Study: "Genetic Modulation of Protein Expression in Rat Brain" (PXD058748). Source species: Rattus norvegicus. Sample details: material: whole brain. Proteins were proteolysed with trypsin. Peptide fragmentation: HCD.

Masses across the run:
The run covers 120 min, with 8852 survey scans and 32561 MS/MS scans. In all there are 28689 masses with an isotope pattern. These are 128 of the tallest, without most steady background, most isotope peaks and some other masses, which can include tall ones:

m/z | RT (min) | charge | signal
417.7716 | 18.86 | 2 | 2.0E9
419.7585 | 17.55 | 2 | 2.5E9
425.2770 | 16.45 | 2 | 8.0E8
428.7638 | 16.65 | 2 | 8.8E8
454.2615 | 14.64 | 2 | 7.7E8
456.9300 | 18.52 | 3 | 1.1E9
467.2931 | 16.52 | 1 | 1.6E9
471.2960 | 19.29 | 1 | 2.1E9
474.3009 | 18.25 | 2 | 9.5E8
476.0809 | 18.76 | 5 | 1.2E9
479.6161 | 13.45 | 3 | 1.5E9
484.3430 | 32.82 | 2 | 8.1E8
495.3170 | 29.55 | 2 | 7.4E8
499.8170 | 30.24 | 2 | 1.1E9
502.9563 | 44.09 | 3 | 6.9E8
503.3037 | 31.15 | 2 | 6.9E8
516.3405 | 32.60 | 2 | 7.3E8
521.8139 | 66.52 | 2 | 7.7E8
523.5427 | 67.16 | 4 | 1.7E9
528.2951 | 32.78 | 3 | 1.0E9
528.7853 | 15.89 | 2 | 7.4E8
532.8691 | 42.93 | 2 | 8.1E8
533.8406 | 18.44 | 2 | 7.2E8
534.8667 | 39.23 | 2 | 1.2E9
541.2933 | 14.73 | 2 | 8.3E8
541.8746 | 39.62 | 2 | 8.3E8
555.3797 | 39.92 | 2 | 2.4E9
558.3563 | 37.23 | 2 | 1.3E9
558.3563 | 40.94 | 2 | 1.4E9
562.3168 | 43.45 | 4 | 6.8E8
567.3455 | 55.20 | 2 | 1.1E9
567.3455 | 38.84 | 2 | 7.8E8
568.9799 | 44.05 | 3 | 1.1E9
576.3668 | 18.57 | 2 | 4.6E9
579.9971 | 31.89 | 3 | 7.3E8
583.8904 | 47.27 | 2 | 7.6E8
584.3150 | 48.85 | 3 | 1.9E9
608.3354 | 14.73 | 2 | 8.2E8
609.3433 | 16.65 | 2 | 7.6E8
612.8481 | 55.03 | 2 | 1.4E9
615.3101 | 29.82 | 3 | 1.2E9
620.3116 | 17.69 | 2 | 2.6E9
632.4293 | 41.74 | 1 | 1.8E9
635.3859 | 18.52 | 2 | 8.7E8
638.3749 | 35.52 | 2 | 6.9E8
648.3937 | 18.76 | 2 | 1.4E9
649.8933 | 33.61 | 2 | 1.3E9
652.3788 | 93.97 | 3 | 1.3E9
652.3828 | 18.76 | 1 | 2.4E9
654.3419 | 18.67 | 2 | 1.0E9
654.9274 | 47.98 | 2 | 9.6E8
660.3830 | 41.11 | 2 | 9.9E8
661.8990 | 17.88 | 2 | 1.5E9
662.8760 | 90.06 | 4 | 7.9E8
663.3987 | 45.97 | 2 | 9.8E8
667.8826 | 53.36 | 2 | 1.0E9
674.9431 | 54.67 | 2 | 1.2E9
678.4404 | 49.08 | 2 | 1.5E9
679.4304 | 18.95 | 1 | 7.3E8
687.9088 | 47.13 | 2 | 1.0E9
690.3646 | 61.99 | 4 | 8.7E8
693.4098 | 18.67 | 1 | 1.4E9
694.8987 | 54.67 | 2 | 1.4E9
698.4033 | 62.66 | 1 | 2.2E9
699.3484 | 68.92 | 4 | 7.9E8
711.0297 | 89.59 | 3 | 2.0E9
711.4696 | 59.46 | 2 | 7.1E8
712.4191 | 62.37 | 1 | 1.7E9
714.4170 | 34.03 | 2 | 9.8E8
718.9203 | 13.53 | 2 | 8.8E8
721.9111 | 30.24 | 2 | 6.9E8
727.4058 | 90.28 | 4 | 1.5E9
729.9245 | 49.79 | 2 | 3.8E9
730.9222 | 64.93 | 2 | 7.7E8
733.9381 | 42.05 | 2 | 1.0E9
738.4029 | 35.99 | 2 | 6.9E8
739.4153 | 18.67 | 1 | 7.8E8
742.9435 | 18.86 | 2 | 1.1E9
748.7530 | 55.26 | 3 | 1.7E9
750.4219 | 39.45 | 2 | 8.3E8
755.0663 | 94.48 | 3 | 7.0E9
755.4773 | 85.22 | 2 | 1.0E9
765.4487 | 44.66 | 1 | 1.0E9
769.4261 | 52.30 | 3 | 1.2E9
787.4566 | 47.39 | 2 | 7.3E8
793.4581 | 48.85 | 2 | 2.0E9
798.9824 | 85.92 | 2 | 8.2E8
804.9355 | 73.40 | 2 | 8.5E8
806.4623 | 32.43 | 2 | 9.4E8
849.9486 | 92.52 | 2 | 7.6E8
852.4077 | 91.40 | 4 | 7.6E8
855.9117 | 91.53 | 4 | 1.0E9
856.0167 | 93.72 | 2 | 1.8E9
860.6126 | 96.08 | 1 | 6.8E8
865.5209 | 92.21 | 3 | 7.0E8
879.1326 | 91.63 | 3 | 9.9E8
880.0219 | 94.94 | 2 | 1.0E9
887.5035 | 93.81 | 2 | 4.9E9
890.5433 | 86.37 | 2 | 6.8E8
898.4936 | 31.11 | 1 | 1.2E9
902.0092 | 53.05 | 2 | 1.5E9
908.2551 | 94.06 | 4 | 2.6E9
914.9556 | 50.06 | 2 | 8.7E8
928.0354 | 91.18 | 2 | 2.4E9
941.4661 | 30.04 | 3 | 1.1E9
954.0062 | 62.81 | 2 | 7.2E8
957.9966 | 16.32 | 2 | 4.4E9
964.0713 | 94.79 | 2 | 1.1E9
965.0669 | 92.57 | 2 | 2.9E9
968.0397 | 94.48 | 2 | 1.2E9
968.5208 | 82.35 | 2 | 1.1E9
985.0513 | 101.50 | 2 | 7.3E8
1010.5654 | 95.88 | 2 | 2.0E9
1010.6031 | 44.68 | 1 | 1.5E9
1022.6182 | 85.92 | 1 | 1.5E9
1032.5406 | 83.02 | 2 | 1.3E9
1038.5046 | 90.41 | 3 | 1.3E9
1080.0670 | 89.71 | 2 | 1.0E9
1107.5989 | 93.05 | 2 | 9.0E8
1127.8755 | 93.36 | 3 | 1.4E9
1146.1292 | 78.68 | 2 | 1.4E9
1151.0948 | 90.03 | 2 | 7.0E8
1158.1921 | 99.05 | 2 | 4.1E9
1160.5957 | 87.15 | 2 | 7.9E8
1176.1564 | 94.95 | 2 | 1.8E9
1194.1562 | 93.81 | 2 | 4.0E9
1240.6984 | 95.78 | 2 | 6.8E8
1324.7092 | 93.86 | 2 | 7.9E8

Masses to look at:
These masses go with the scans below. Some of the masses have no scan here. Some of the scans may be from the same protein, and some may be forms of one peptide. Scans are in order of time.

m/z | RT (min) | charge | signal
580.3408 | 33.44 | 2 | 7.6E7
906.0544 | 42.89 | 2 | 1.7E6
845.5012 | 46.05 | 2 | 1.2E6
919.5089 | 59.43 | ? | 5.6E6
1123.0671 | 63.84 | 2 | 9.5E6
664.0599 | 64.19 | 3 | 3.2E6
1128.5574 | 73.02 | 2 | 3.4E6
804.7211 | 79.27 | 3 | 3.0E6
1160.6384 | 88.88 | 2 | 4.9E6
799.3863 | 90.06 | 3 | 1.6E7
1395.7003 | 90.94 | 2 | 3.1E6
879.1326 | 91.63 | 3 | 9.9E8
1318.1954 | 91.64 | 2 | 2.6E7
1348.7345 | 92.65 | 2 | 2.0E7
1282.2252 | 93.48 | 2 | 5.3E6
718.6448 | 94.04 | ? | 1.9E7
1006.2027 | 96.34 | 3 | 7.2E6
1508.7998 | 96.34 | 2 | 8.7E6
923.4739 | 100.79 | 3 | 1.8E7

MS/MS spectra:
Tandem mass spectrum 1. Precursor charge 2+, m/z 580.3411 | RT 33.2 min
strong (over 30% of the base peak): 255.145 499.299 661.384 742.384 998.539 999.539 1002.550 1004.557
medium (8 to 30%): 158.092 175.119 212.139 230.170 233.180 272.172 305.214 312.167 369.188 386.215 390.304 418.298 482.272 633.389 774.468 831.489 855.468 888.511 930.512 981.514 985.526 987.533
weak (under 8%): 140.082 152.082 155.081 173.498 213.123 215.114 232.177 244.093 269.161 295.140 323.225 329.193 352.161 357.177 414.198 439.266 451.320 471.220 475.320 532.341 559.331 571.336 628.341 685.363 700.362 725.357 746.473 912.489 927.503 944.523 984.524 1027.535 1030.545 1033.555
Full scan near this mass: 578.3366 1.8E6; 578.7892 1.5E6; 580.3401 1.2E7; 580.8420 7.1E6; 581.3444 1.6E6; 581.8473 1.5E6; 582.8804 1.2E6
Ions assigned: [(175.119, "y1 +R"), (272.172, "y2 +P"), (329.193, "y3 +G"), (499.299, "y5 +VA"), (628.341, "y6 +E"), (742.384, "y7 +N"), (418.298, "b1 +[TMTpro]-L"), (532.341, "b2 +N"), (661.384, "b3 +E"), (831.489, "b5 +VA"), (888.511, "b6 +G"), (158.092, "y1-17"), (255.145, "y2-17"), (312.167, "y3-17"), (482.272, "y5-17"), (725.357, "y7-17"), (390.304, "a1"), (633.389, "a3"), (571.336, "prec-18^2"), (357.177, "int. EVAG"), (414.198, "int. NEVA"), (305.214, "intact tag")]
Best hit: [TMTpro]-LNEVAGPR - 50%; else [TMTpro]-LENVAGPR - 25%; else another sequence or form - 25%
The order of two neighbouring residues is in doubt.

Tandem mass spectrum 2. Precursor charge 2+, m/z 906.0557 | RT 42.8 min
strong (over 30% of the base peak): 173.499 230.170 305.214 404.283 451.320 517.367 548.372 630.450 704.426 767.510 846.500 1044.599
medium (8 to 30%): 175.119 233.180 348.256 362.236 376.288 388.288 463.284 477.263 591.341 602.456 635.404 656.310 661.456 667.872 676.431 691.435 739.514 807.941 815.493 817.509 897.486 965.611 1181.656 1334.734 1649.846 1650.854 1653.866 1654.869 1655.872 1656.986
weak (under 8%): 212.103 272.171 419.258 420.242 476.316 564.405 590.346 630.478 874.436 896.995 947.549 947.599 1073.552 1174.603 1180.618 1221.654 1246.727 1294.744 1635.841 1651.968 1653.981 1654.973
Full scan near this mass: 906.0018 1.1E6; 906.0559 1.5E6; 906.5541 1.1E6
Ions assigned: [(451.320, "y1 +K[TMTpro]"), (548.372, "y2 +P"), (635.404, "y3 +S"), (846.500, "y5 +PN"), (947.549, "y6 +T"), (1044.599, "y7 +P"), (1181.656, "y8 +H"), (1294.744, "y9 +L"), (404.283, "b1 +[TMTpro]-V"), (517.367, "b2 +I"), (630.450, "b3 +L"), (767.510, "b4 +H"), (965.611, "b6 +PT"), (947.599, "b6-18"), (376.288, "a1"), (602.456, "a3"), (739.514, "a4"), (212.103, "int. PN"), (305.214, "intact tag")]
Best hit: [TMTpro]-VILHPTPNSPK[TMTpro] - 99%
Protein: Calcium-dependent secretion activator 1 (Cadps, Q62717)

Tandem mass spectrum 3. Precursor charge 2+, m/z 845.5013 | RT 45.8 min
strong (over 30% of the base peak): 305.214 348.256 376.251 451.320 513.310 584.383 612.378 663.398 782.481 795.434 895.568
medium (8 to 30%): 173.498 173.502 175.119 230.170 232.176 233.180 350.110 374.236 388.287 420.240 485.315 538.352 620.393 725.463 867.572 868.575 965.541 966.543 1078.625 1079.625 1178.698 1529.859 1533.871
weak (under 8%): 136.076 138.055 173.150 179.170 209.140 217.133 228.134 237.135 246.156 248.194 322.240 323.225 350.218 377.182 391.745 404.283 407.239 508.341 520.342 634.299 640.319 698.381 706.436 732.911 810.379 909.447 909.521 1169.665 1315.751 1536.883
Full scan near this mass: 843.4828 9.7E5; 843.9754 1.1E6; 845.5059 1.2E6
Ions assigned: [(451.320, "y1 +K[TMTpro]"), (538.352, "y2 +S"), (698.381, "y3 +C[Carbamidomethyl]"), (795.434, "y4 +P"), (965.541, "y6 +GI"), (1078.625, "y7 +I"), (376.251, "b1 +[TMTpro]-A"), (513.310, "b2 +H"), (612.378, "b3 +V"), (725.463, "b4 +I"), (782.481, "b5 +G"), (391.745, "b5^2"), (895.568, "b6 +I"), (520.342, "y2-18"), (348.256, "a1"), (485.315, "a2"), (584.383, "a3"), (867.572, "a6"), (209.140, "int. HV-28"), (237.135, "int. HV"), (350.218, "int. HVI"), (407.239, "int. HVIG"), (305.214, "intact tag"), (966.543, "y6 iso1")]
Best hit: [TMTpro]-AHVIGIPC[Carbamidomethyl]SK[TMTpro] - 99%
Protein: Oligodendrocyte-myelin glycoprotein (Omg, F7EYB9)

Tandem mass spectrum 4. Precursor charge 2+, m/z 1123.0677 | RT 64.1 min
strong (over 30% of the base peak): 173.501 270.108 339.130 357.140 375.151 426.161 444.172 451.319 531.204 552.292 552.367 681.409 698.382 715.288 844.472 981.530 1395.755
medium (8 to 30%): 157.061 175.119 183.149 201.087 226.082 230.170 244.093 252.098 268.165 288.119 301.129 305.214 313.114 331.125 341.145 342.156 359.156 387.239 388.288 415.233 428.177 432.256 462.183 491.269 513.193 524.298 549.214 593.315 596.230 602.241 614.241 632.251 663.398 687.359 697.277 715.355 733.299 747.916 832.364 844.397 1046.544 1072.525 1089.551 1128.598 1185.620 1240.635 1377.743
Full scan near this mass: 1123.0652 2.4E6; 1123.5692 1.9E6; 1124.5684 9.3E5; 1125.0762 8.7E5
Ions assigned: [(451.319, "y1 +K[TMTpro]"), (552.367, "y2 +T"), (681.409, "y3 +E"), (844.472, "y4 +Y"), (981.530, "y5 +H"), (1128.598, "y6 +F"), (1185.620, "y7 +G"), (1395.755, "y9 +PL"), (698.382, "y9^2"), (747.916, "y10^2 +V"), (201.087, "b2 +[Acetyl]-AS"), (288.119, "b3 +S"), (375.151, "b4 +S"), (462.183, "b5 +S"), (549.214, "b6 +S"), (663.398, "y3-18"), (1377.743, "y9-18"), (270.108, "b3-18"), (357.140, "b4-18"), (444.172, "b5-18"), (531.204, "b6-18"), (632.251, "b7-18"), (733.299, "b8-18"), (832.364, "b9-18"), (268.165, "int. PLG"), (301.129, "int. HY"), (342.156, "int. GFH"), (415.233, "int. PLGF"), (552.292, "int. PLGFH"), (715.355, "int. PLGFHY"), (305.214, "intact tag")]
Best hit: [Acetyl]-ASSSSSTTVPLGFHYETK[TMTpro] - 99%
Protein: Bcl2-like 13 (Bcl2l13, A0A8I6ABQ2)

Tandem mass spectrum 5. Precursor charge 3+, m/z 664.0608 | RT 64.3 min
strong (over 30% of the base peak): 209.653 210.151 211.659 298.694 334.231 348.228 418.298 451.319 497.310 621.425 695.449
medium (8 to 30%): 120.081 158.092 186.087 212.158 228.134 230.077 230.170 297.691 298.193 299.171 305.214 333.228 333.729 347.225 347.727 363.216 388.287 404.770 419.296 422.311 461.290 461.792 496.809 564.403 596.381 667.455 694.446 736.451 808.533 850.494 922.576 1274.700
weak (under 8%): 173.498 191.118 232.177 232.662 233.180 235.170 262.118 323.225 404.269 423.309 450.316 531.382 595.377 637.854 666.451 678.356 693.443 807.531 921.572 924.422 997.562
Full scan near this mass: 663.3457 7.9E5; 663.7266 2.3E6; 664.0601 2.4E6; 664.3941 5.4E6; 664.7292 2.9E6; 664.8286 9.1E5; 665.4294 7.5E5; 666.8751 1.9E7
Ions assigned: [(694.446, "y3 +SK[TMTpro]R"), (347.727, "y3^2"), (807.531, "y4 +L"), (404.269, "y4^2"), (922.576, "y5 +D"), (461.792, "y5^2"), (418.298, "b1 +[TMTpro]-L"), (921.572, "b6"), (158.092, "y1-17"), (120.081, "imm(F)"), (305.214, "intact tag")]
Best hit: [TMTpro]-LFSGVLM[Oxidation]DLSK[TMTpro]R - 90%
Protein: PWWP domain containing 2A (Pwwp2a, A0A8I5ZT71)

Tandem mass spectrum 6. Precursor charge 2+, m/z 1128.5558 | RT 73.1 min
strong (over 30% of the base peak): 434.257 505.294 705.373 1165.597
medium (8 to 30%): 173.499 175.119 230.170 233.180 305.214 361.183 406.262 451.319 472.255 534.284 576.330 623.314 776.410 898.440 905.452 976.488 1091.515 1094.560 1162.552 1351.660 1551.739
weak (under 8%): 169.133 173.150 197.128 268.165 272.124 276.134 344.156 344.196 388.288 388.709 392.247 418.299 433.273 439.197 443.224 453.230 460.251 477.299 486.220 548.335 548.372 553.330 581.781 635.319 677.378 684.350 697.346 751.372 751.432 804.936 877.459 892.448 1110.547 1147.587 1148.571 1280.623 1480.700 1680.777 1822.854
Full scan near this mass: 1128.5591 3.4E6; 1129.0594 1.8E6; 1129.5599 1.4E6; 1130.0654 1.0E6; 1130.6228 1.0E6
Ions assigned: [(175.119, "y1 +R"), (361.183, "y3 +GE"), (460.251, "y4 +V"), (623.314, "y5 +Y"), (751.372, "y6 +Q"), (898.440, "y7 +F"), (1094.560, "y9 +PV"), (1165.597, "y10 +A"), (1280.623, "y11 +D"), (1351.660, "y12 +A"), (1480.700, "y13 +E"), (1551.739, "y14 +A"), (1680.777, "y15 +E"), (1822.854, "y17 +AA"), (434.257, "b1 +[TMTpro]-E"), (505.294, "b2 +A"), (576.330, "b3 +A"), (705.373, "b4 +E"), (776.410, "b5 +A"), (905.452, "b6 +E"), (976.488, "b7 +A"), (1091.515, "b8 +D"), (1162.552, "b9 +A"), (344.156, "y3-17"), (443.224, "y4-17"), (1147.587, "y10-18"), (1148.571, "y10-17"), (406.262, "a1"), (477.299, "a2"), (548.335, "a3"), (677.378, "a4"), (877.459, "a6"), (169.133, "int. PV-28"), (197.128, "int. PV"), (268.165, "int. APV"), (272.124, "int. AAE"), (276.134, "int. FQ"), (344.196, "int. PVF"), (439.197, "int. FQY"), (472.255, "int. PVFQ"), (635.319, "int. PVFQY"), (305.214, "intact tag")]
Best hit: [TMTpro]-EAAEAEADAPVFQYVGER - 99%
Protein: RCC1 like (Rcc1l, A0ABK0M5M7)

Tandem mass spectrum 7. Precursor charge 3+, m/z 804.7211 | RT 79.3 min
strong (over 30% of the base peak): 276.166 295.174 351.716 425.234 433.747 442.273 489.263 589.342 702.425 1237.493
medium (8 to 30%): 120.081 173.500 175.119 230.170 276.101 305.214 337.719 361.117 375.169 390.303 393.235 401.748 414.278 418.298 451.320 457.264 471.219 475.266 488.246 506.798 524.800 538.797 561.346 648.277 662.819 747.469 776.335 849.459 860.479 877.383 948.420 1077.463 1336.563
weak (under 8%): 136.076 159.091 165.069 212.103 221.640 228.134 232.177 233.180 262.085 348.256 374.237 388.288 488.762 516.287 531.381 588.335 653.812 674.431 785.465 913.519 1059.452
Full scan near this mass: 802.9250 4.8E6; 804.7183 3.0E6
Ions assigned: [(175.119, "y1 +R"), (276.166, "y2 +T"), (488.246, "y4 +PD"), (648.277, "y5 +C[Carbamidomethyl]"), (776.335, "y6 +Q"), (877.383, "y7 +T"), (948.420, "y8 +A"), (1077.463, "y9 +E"), (1237.493, "y10 +C[Carbamidomethyl]"), (1336.563, "y11 +V"), (442.273, "b1 +[TMTpro]-H"), (221.640, "b1^2"), (589.342, "b2 +F"), (295.174, "b2^2"), (702.425, "b3 +I"), (351.716, "b3^2"), (849.459, "b4 +M[Oxidation]"), (425.234, "b4^2"), (489.263, "b5^2 +Q"), (538.797, "b6^2 +V"), (588.335, "b7^2 +V"), (471.219, "y4-17"), (1059.452, "y9-18"), (785.465, "b4-64"), (913.519, "b5-64"), (414.278, "a1"), (561.346, "a2"), (674.431, "a3"), (228.134, "int. QV"), (276.101, "int. M[Oxidation]Q"), (361.117, "int. C[Carbamidomethyl]EA"), (375.169, "int. M[Oxidation]QV"), (120.081, "imm(F)"), (305.214, "intact tag")]
Best hit: [TMTpro]-HFIM[Oxidation]QVVC[Carbamidomethyl]EATQC[Carbamidomethyl]PDTR - 99%
Protein: Importin subunit beta-1 (Kpnb1, P52296)

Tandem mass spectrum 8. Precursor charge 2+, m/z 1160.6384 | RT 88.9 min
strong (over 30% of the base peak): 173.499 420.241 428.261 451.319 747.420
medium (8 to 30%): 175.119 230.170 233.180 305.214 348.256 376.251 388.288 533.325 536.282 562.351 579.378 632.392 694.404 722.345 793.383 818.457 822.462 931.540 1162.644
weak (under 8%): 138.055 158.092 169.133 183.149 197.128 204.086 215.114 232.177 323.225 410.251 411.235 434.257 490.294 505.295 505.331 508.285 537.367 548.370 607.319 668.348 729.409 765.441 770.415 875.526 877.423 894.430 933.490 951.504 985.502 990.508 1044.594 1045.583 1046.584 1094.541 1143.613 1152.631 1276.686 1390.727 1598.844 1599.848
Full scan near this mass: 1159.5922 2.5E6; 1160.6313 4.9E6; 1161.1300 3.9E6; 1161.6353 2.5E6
Ions assigned: [(451.319, "y1 +K[TMTpro]"), (579.378, "y2 +Q"), (694.404, "y3 +D"), (765.441, "y4 +A"), (822.462, "y5 +G"), (951.504, "y6 +E"), (420.241, "b1 +[TMTpro]-D"), (533.325, "b2 +I"), (632.392, "b3 +V"), (747.420, "b4 +D"), (818.457, "b5 +A"), (931.540, "b6 +L"), (1045.583, "b7 +N"), (562.351, "y2-17"), (933.490, "y6-18"), (1046.584, "y7-18"), (729.409, "b4-18"), (505.331, "a2"), (305.214, "intact tag")]
Best hit: [TMTpro]-DIVDALNNPLEGADQK[TMTpro] - 99%
Protein: RCG20886 (Acot3, A6JDS8)
Likely also present: [TMTpro]-AC[Carbamidomethyl]ADATLSQITNNIDPVGR/2 at m/z 1160.60, with y1 175.119, y4 428.261, b2 536.282, b3 607.319, b4 722.345, y7 770.415, b5 793.383, b6 894.430, y9 985.502, b8 1094.541, y15 1598.844

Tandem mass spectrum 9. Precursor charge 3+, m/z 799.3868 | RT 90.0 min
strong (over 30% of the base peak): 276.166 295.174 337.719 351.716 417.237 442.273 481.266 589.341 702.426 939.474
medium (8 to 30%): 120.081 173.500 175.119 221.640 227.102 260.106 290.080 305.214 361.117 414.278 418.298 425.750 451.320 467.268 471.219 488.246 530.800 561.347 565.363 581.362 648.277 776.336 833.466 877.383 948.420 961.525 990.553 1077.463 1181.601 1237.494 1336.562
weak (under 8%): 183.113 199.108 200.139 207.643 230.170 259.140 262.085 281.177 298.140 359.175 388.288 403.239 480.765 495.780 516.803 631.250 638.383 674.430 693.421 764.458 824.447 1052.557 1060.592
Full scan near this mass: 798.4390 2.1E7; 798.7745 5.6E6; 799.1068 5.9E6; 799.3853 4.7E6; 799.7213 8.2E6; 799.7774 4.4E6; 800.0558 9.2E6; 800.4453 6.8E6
Compared with scan 7, the neutral mass is about 16.00 Da lighter. The peaks in common include that scan's y4, y5, y6, y7, y8, y9, y10 and y11. Shifted by that mass, divided by the ion's charge: scan 7's b4 to 833.466, b4^2 to 417.237, b5^2 to 481.266, b6^2 to 530.800.
Ions assigned: [(175.119, "y1 +R"), (276.166, "y2 +T"), (488.246, "y4 +PD"), (648.277, "y5 +C[Carbamidomethyl]"), (776.336, "y6 +Q"), (877.383, "y7 +T"), (948.420, "y8 +A"), (1077.463, "y9 +E"), (1237.494, "y10 +C[Carbamidomethyl]"), (1336.562, "y11 +V"), (442.273, "b1 +[TMTpro]-H"), (221.640, "b1^2"), (589.341, "b2 +F"), (295.174, "b2^2"), (702.426, "b3 +I"), (351.716, "b3^2"), (833.466, "b4 +M"), (417.237, "b4^2"), (961.525, "b5 +Q"), (481.266, "b5^2"), (1060.592, "b6 +V"), (530.800, "b6^2"), (259.140, "y2-17"), (471.219, "y4-17"), (631.250, "y5-17"), (414.278, "a1"), (561.347, "a2"), (674.430, "a3"), (260.106, "int. MQ"), (262.085, "int. C[Carbamidomethyl]E-28"), (290.080, "int. C[Carbamidomethyl]E"), (359.175, "int. MQV"), (361.117, "int. C[Carbamidomethyl]EA"), (120.081, "imm(F)"), (305.214, "intact tag")]
Best hit: [TMTpro]-HFIMQVVC[Carbamidomethyl]EATQC[Carbamidomethyl]PDTR - 99%
Protein: Importin subunit beta-1 (Kpnb1, P52296)

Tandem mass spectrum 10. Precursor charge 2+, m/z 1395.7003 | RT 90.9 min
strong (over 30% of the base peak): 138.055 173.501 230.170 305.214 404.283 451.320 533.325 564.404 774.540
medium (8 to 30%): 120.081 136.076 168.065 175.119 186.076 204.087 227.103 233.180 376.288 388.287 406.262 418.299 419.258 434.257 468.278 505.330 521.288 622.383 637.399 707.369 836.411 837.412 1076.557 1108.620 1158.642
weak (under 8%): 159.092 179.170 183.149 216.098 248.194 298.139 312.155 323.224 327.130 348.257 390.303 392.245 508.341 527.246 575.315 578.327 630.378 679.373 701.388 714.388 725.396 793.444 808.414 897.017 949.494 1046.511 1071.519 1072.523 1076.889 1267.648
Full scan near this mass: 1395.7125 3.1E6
Ions assigned: [(451.320, "y1 +K[TMTpro]"), (637.399, "y2 +W"), (434.257, "b1 +[TMTpro]-E"), (521.288, "b2 +S"), (707.369, "b3 +W"), (836.411, "b4 +E"), (406.262, "a1"), (679.373, "a3"), (808.414, "a4"), (120.081, "imm(F)"), (159.092, "imm(W)"), (305.214, "intact tag")]
Best hit: [TMTpro]-ESWEPVNNGSGTSEDLFWK[TMTpro] - 90%
Protein: Calcium-dependent secretion activator 1 (Cadps, Q62717)

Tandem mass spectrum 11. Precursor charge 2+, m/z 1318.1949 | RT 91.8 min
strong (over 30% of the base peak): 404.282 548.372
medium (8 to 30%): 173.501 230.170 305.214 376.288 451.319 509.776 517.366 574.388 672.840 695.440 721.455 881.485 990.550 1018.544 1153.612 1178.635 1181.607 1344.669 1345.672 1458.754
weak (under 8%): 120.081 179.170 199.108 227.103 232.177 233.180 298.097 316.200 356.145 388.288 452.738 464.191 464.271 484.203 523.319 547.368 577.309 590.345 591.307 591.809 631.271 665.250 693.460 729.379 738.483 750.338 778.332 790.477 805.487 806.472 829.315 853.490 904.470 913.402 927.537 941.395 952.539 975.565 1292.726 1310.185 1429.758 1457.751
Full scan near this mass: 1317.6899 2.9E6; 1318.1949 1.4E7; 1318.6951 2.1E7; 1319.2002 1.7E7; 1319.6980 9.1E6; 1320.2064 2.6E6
Ions assigned: [(451.319, "y1 +K[TMTpro]"), (548.372, "y2 +P"), (695.440, "y3 +F"), (952.539, "y5 +EQ"), (1178.635, "y7 +PE"), (404.282, "b1 +[TMTpro]-V"), (517.366, "b2 +L"), (574.388, "b3 +G"), (721.455, "b4 +F"), (881.485, "b5 +C[Carbamidomethyl]"), (1018.544, "b6 +H"), (1181.607, "b7 +Y"), (1344.669, "b8 +Y"), (672.840, "b8^2"), (1457.751, "b9 +L"), (729.379, "b9^2"), (805.487, "y4-18"), (806.472, "y4-17"), (376.288, "a1"), (693.460, "a4"), (853.490, "a5"), (990.550, "a6"), (1153.612, "a7"), (1429.758, "a9"), (199.108, "int. PE-28"), (227.103, "int. PE"), (298.097, "int. C[Carbamidomethyl]H"), (356.145, "int. PEE"), (464.191, "int. HYY"), (484.203, "int. PEEQ"), (631.271, "int. PEEQF"), (120.081, "imm(F)"), (305.214, "intact tag"), (1345.672, "b8 iso1"), (1458.754, "b9 iso1")]
Best hit: [TMTpro]-VLGFC[Carbamidomethyl]HYYLPEEQFPK[TMTpro] - 99%
Protein: Sodium/potassium-transporting ATPase subunit alpha-3 (Atp1a3, P06687)

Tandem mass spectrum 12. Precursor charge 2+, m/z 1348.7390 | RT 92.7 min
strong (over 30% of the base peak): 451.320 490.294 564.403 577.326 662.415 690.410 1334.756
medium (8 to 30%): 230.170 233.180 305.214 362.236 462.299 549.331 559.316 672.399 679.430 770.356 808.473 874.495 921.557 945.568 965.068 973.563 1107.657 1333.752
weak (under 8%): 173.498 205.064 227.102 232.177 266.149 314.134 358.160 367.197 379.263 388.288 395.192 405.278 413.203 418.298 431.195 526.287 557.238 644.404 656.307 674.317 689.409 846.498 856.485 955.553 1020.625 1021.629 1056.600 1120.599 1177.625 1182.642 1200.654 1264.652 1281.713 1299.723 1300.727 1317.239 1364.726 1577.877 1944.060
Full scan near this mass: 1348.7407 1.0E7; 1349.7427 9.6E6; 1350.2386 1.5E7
Ions assigned: [(451.320, "y1 +K[TMTpro]"), (564.403, "y2 +I"), (679.430, "y3 +D"), (808.473, "y4 +E"), (921.557, "y5 +L"), (1020.625, "y6 +V"), (1107.657, "y7 +S"), (1333.752, "y9 +PE"), (362.236, "b1 +[TMTpro]-G"), (490.294, "b2 +Q"), (577.326, "b3 +S"), (690.410, "b4 +L"), (874.495, "b6 +PS"), (973.563, "b7 +V"), (1120.599, "b8 +M[Oxidation]"), (1177.625, "b9 +G"), (1264.652, "b10 +S"), (559.316, "b3-18"), (672.399, "b4-18"), (856.485, "b6-18"), (955.553, "b7-18"), (1056.600, "b8-64"), (1200.654, "b10-64"), (1299.723, "b11-64"), (462.299, "a2"), (549.331, "a3"), (662.415, "a4"), (846.498, "a6"), (945.568, "a7"), (205.064, "int. M[Oxidation]G"), (227.102, "int. PE"), (314.134, "int. PES"), (358.160, "int. LED"), (413.203, "int. SVPE"), (431.195, "int. PSVM[Oxidation]"), (526.287, "int. PESVL"), (305.214, "intact tag"), (1021.629, "y6 iso1"), (1300.727, "b11-64 iso1"), (1334.756, "y9 iso1")]
Best hit: [TMTpro]-GQSLPSVM[Oxidation]GSVPESVLEDIK[TMTpro] - 99%
Protein: Actin related protein 10 (Actr10, A0A8I6A8R4)

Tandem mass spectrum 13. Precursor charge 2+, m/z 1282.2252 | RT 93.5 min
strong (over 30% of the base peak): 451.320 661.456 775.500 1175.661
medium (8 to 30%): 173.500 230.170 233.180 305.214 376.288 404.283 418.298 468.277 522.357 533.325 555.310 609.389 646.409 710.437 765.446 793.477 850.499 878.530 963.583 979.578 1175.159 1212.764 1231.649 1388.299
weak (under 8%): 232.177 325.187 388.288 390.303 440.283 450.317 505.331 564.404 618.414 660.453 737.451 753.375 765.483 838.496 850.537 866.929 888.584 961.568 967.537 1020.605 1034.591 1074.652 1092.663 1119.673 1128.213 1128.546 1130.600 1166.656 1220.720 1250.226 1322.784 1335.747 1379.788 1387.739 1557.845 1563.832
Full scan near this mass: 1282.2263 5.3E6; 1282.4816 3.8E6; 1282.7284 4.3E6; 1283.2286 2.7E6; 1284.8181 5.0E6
Ions assigned: [(451.320, "y1 +K[TMTpro]"), (522.357, "y2 +A"), (1034.591, "y7"), (967.537, "y15^2"), (418.298, "b1 +[TMTpro]-L"), (505.331, "y2-17"), (390.303, "a1"), (1250.226, "prec-64^2"), (305.214, "intact tag")]
Best hit: [TMTpro]-LPDM[Oxidation]LNAEIVLGNVQNAK[TMTpro] - 90%
Protein: U5 small nuclear ribonucleoprotein 200 kDa helicase (Snrnp200, F1LNJ2)

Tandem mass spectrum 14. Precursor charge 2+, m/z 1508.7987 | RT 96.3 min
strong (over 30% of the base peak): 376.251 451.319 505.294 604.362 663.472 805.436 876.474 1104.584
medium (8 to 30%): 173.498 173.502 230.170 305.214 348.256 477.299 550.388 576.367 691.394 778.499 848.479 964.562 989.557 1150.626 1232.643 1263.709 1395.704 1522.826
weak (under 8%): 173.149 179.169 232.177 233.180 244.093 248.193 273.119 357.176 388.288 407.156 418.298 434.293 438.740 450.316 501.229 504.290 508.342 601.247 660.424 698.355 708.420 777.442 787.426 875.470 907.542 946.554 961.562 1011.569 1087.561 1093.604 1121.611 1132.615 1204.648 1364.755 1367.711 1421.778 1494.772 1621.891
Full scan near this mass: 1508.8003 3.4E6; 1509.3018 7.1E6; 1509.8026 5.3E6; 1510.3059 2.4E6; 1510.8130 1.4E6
Ions assigned: [(451.319, "y1 +K[TMTpro]"), (550.388, "y2 +V"), (663.472, "y3 +L"), (778.499, "y4 +D"), (907.542, "y5 +E"), (964.562, "y6 +G"), (1093.604, "y7 +E"), (1150.626, "y8 +G"), (1263.709, "y9 +I"), (1364.755, "y10 +T"), (1421.778, "y11 +G"), (1522.826, "y12 +T"), (1621.891, "y13 +V"), (376.251, "b1 +[TMTpro]-A"), (505.294, "b2 +E"), (604.362, "b3 +V"), (691.394, "b4 +S"), (805.436, "b5 +N"), (876.474, "b6 +A"), (989.557, "b7 +I"), (1104.584, "b8 +D"), (1232.643, "b9 +Q"), (1395.704, "b10 +Y"), (1494.772, "b11 +V"), (434.293, "y1-17"), (946.554, "y6-18"), (1132.615, "y8-18"), (787.426, "b5-18"), (1087.561, "b8-17"), (348.256, "a1"), (477.299, "a2"), (576.367, "a3"), (777.442, "a5"), (848.479, "a6"), (961.562, "a7"), (1204.648, "a9"), (1367.711, "a10"), (244.093, "int. DQ"), (273.119, "int. SNA"), (357.176, "int. IDQ"), (407.156, "int. DQY"), (305.214, "intact tag")]
Best hit: [TMTpro]-AEVSNAIDQYVTGTIGEGEDLVK[TMTpro] - 99%
Protein: Bifunctional purine biosynthesis protein ATIC (Atic, O35567)

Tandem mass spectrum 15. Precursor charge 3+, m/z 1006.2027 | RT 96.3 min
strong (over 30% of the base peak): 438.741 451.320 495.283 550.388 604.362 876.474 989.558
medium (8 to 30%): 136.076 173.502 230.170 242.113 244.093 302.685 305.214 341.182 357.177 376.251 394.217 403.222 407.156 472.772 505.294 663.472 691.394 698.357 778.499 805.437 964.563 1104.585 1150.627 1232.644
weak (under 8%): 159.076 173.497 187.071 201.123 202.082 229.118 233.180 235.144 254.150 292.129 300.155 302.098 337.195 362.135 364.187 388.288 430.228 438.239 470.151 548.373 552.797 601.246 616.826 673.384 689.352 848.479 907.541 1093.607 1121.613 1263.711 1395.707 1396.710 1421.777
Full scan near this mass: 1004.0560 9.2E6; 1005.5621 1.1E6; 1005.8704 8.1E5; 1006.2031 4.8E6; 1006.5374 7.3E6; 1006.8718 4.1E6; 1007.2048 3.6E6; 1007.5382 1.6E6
Same neutral mass as scan 14, in a different charge state and at about the same time. Shared peaks include scan 14's y3, y4, y5, y6, y7, y8, y9 and y11.
Ions assigned: [(451.320, "y1 +K[TMTpro]"), (550.388, "y2 +V"), (663.472, "y3 +L"), (778.499, "y4 +D"), (907.541, "y5 +E"), (964.563, "y6 +G"), (1093.607, "y7 +E"), (1150.627, "y8 +G"), (1263.711, "y9 +I"), (1421.777, "y11 +GT"), (376.251, "b1 +[TMTpro]-A"), (505.294, "b2 +E"), (604.362, "b3 +V"), (691.394, "b4 +S"), (805.437, "b5 +N"), (876.474, "b6 +A"), (989.558, "b7 +I"), (1104.585, "b8 +D"), (1232.644, "b9 +Q"), (1395.707, "b10 +Y"), (673.384, "b4-18"), (848.479, "a6"), (159.076, "int. TG"), (187.071, "int. GE"), (201.123, "int. VT"), (202.082, "int. SN"), (229.118, "int. EV"), (244.093, "int. DQ"), (292.129, "int. QY"), (300.155, "int. AID"), (302.098, "int. GED"), (357.177, "int. IDQ"), (364.187, "int. YVT"), (407.156, "int. DQY"), (136.076, "imm(Y)"), (305.214, "intact tag"), (1396.710, "b10 iso1")]
Best hit: [TMTpro]-AEVSNAIDQYVTGTIGEGEDLVK[TMTpro] - 99%
Protein: Bifunctional purine biosynthesis protein ATIC (Atic, O35567)

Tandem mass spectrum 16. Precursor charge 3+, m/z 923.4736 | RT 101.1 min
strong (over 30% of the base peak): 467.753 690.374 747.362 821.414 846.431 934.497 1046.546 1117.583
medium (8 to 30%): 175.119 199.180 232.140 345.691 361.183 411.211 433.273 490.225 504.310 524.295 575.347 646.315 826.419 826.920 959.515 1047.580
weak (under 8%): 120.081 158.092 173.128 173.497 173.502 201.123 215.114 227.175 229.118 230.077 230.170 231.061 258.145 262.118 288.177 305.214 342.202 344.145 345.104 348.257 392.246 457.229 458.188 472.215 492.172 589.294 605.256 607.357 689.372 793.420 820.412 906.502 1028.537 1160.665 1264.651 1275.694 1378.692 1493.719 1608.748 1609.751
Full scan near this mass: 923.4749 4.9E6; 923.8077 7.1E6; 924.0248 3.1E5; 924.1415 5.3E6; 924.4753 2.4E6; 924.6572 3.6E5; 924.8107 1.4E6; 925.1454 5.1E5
Ions assigned: [(175.119, "y1 +R"), (232.140, "y2 +G"), (361.183, "y3 +E"), (490.225, "y4 +E"), (589.294, "y5 +V"), (646.315, "y6 +G"), (747.362, "y7 +T"), (846.431, "y8 +V"), (959.515, "y9 +I"), (1046.546, "y10 +S"), (1117.583, "y11 +A"), (1264.651, "y12 +F"), (1378.692, "y13 +N"), (1493.719, "y14 +D"), (1608.748, "y15 +D"), (433.273, "b1 +[TMTpro]-Q"), (504.310, "b2 +A"), (575.347, "b3 +A"), (690.374, "b4 +D"), (821.414, "b5 +M"), (934.497, "b6 +I"), (1047.580, "b7 +L"), (1160.665, "b8 +L"), (1275.694, "b9 +D"), (158.092, "y1-17"), (215.114, "y2-17"), (472.215, "y4-18"), (1028.537, "y10-18"), (793.420, "a5"), (906.502, "a6"), (173.128, "int. SI-28"), (199.180, "int. IL-28"), (201.123, "int. SI"), (227.175, "int. IL"), (229.118, "int. LD"), (230.077, "int. DN"), (231.061, "int. DD"), (258.145, "int. VTG"), (262.118, "int. NF"), (342.202, "int. LLD"), (344.145, "int. LDD"), (345.104, "int. DDN"), (457.229, "int. LLDD"), (458.188, "int. LDDN"), (492.172, "int. DDNF"), (120.081, "imm(F)"), (305.214, "intact tag"), (1609.751, "y15 iso1")]
Best hit: [TMTpro]-QAADMILLDDNFASIVTGVEEGR - 99%
Protein: Sodium/potassium-transporting ATPase subunit alpha-3 (Atp1a3, P06687) (or a close relative)

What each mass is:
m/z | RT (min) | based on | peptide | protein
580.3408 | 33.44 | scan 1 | [TMTpro]-LNEVAGPR (only a guess) | -
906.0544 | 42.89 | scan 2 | [TMTpro]-VILHPTPNSPK[TMTpro] | Cadps
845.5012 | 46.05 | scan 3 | [TMTpro]-AHVIGIPC[Carbamidomethyl]SK[TMTpro] | Omg
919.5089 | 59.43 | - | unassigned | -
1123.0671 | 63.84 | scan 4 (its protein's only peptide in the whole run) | [Acetyl]-ASSSSSTTVPLGFHYETK[TMTpro] | Bcl2l13 (rests on one peptide)
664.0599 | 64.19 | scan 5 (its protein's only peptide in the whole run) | [TMTpro]-LFSGVLM[Oxidation]DLSK[TMTpro]R | Pwwp2a (rests on one peptide)
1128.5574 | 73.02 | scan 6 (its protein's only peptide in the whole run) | [TMTpro]-EAAEAEADAPVFQYVGER | Rcc1l (rests on one peptide)
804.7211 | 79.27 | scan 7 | [TMTpro]-HFIM[Oxidation]QVVC[Carbamidomethyl]EATQC[Carbamidomethyl]PDTR | Kpnb1
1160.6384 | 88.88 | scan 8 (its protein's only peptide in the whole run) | [TMTpro]-DIVDALNNPLEGADQK[TMTpro] | Acot3 (rests on one peptide)
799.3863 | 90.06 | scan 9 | [TMTpro]-HFIMQVVC[Carbamidomethyl]EATQC[Carbamidomethyl]PDTR | Kpnb1
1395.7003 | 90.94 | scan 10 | [TMTpro]-ESWEPVNNGSGTSEDLFWK[TMTpro] | Cadps
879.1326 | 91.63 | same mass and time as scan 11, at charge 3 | [TMTpro]-VLGFC[Carbamidomethyl]HYYLPEEQFPK[TMTpro] | Atp1a3
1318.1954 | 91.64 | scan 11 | [TMTpro]-VLGFC[Carbamidomethyl]HYYLPEEQFPK[TMTpro] | Atp1a3
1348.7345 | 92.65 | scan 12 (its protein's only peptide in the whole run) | [TMTpro]-GQSLPSVM[Oxidation]GSVPESVLEDIK[TMTpro] | Actr10 (rests on one peptide)
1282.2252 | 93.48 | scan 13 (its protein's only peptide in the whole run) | [TMTpro]-LPDM[Oxidation]LNAEIVLGNVQNAK[TMTpro] | Snrnp200 (rests on one peptide)
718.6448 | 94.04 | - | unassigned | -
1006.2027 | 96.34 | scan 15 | [TMTpro]-AEVSNAIDQYVTGTIGEGEDLVK[TMTpro] | Atic
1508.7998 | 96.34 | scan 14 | [TMTpro]-AEVSNAIDQYVTGTIGEGEDLVK[TMTpro] | Atic
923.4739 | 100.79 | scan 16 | [TMTpro]-QAADMILLDDNFASIVTGVEEGR | Atp1a3 (or a close relative)

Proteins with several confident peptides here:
- Scans 2 and 10: 2 peptides of Calcium-dependent secretion activator 1 (Cadps, Q62717). These scans cover residues 478-488 and 988-1006 of its 1289 residues.
- Scans 11 and 16: 2 peptides of Sodium/potassium-transporting ATPase subunit alpha-3 (Atp1a3, P06687). These scans cover residues 542-557 and 734-756 of its 1013 residues. 1 of the peptides could also come from a close relative.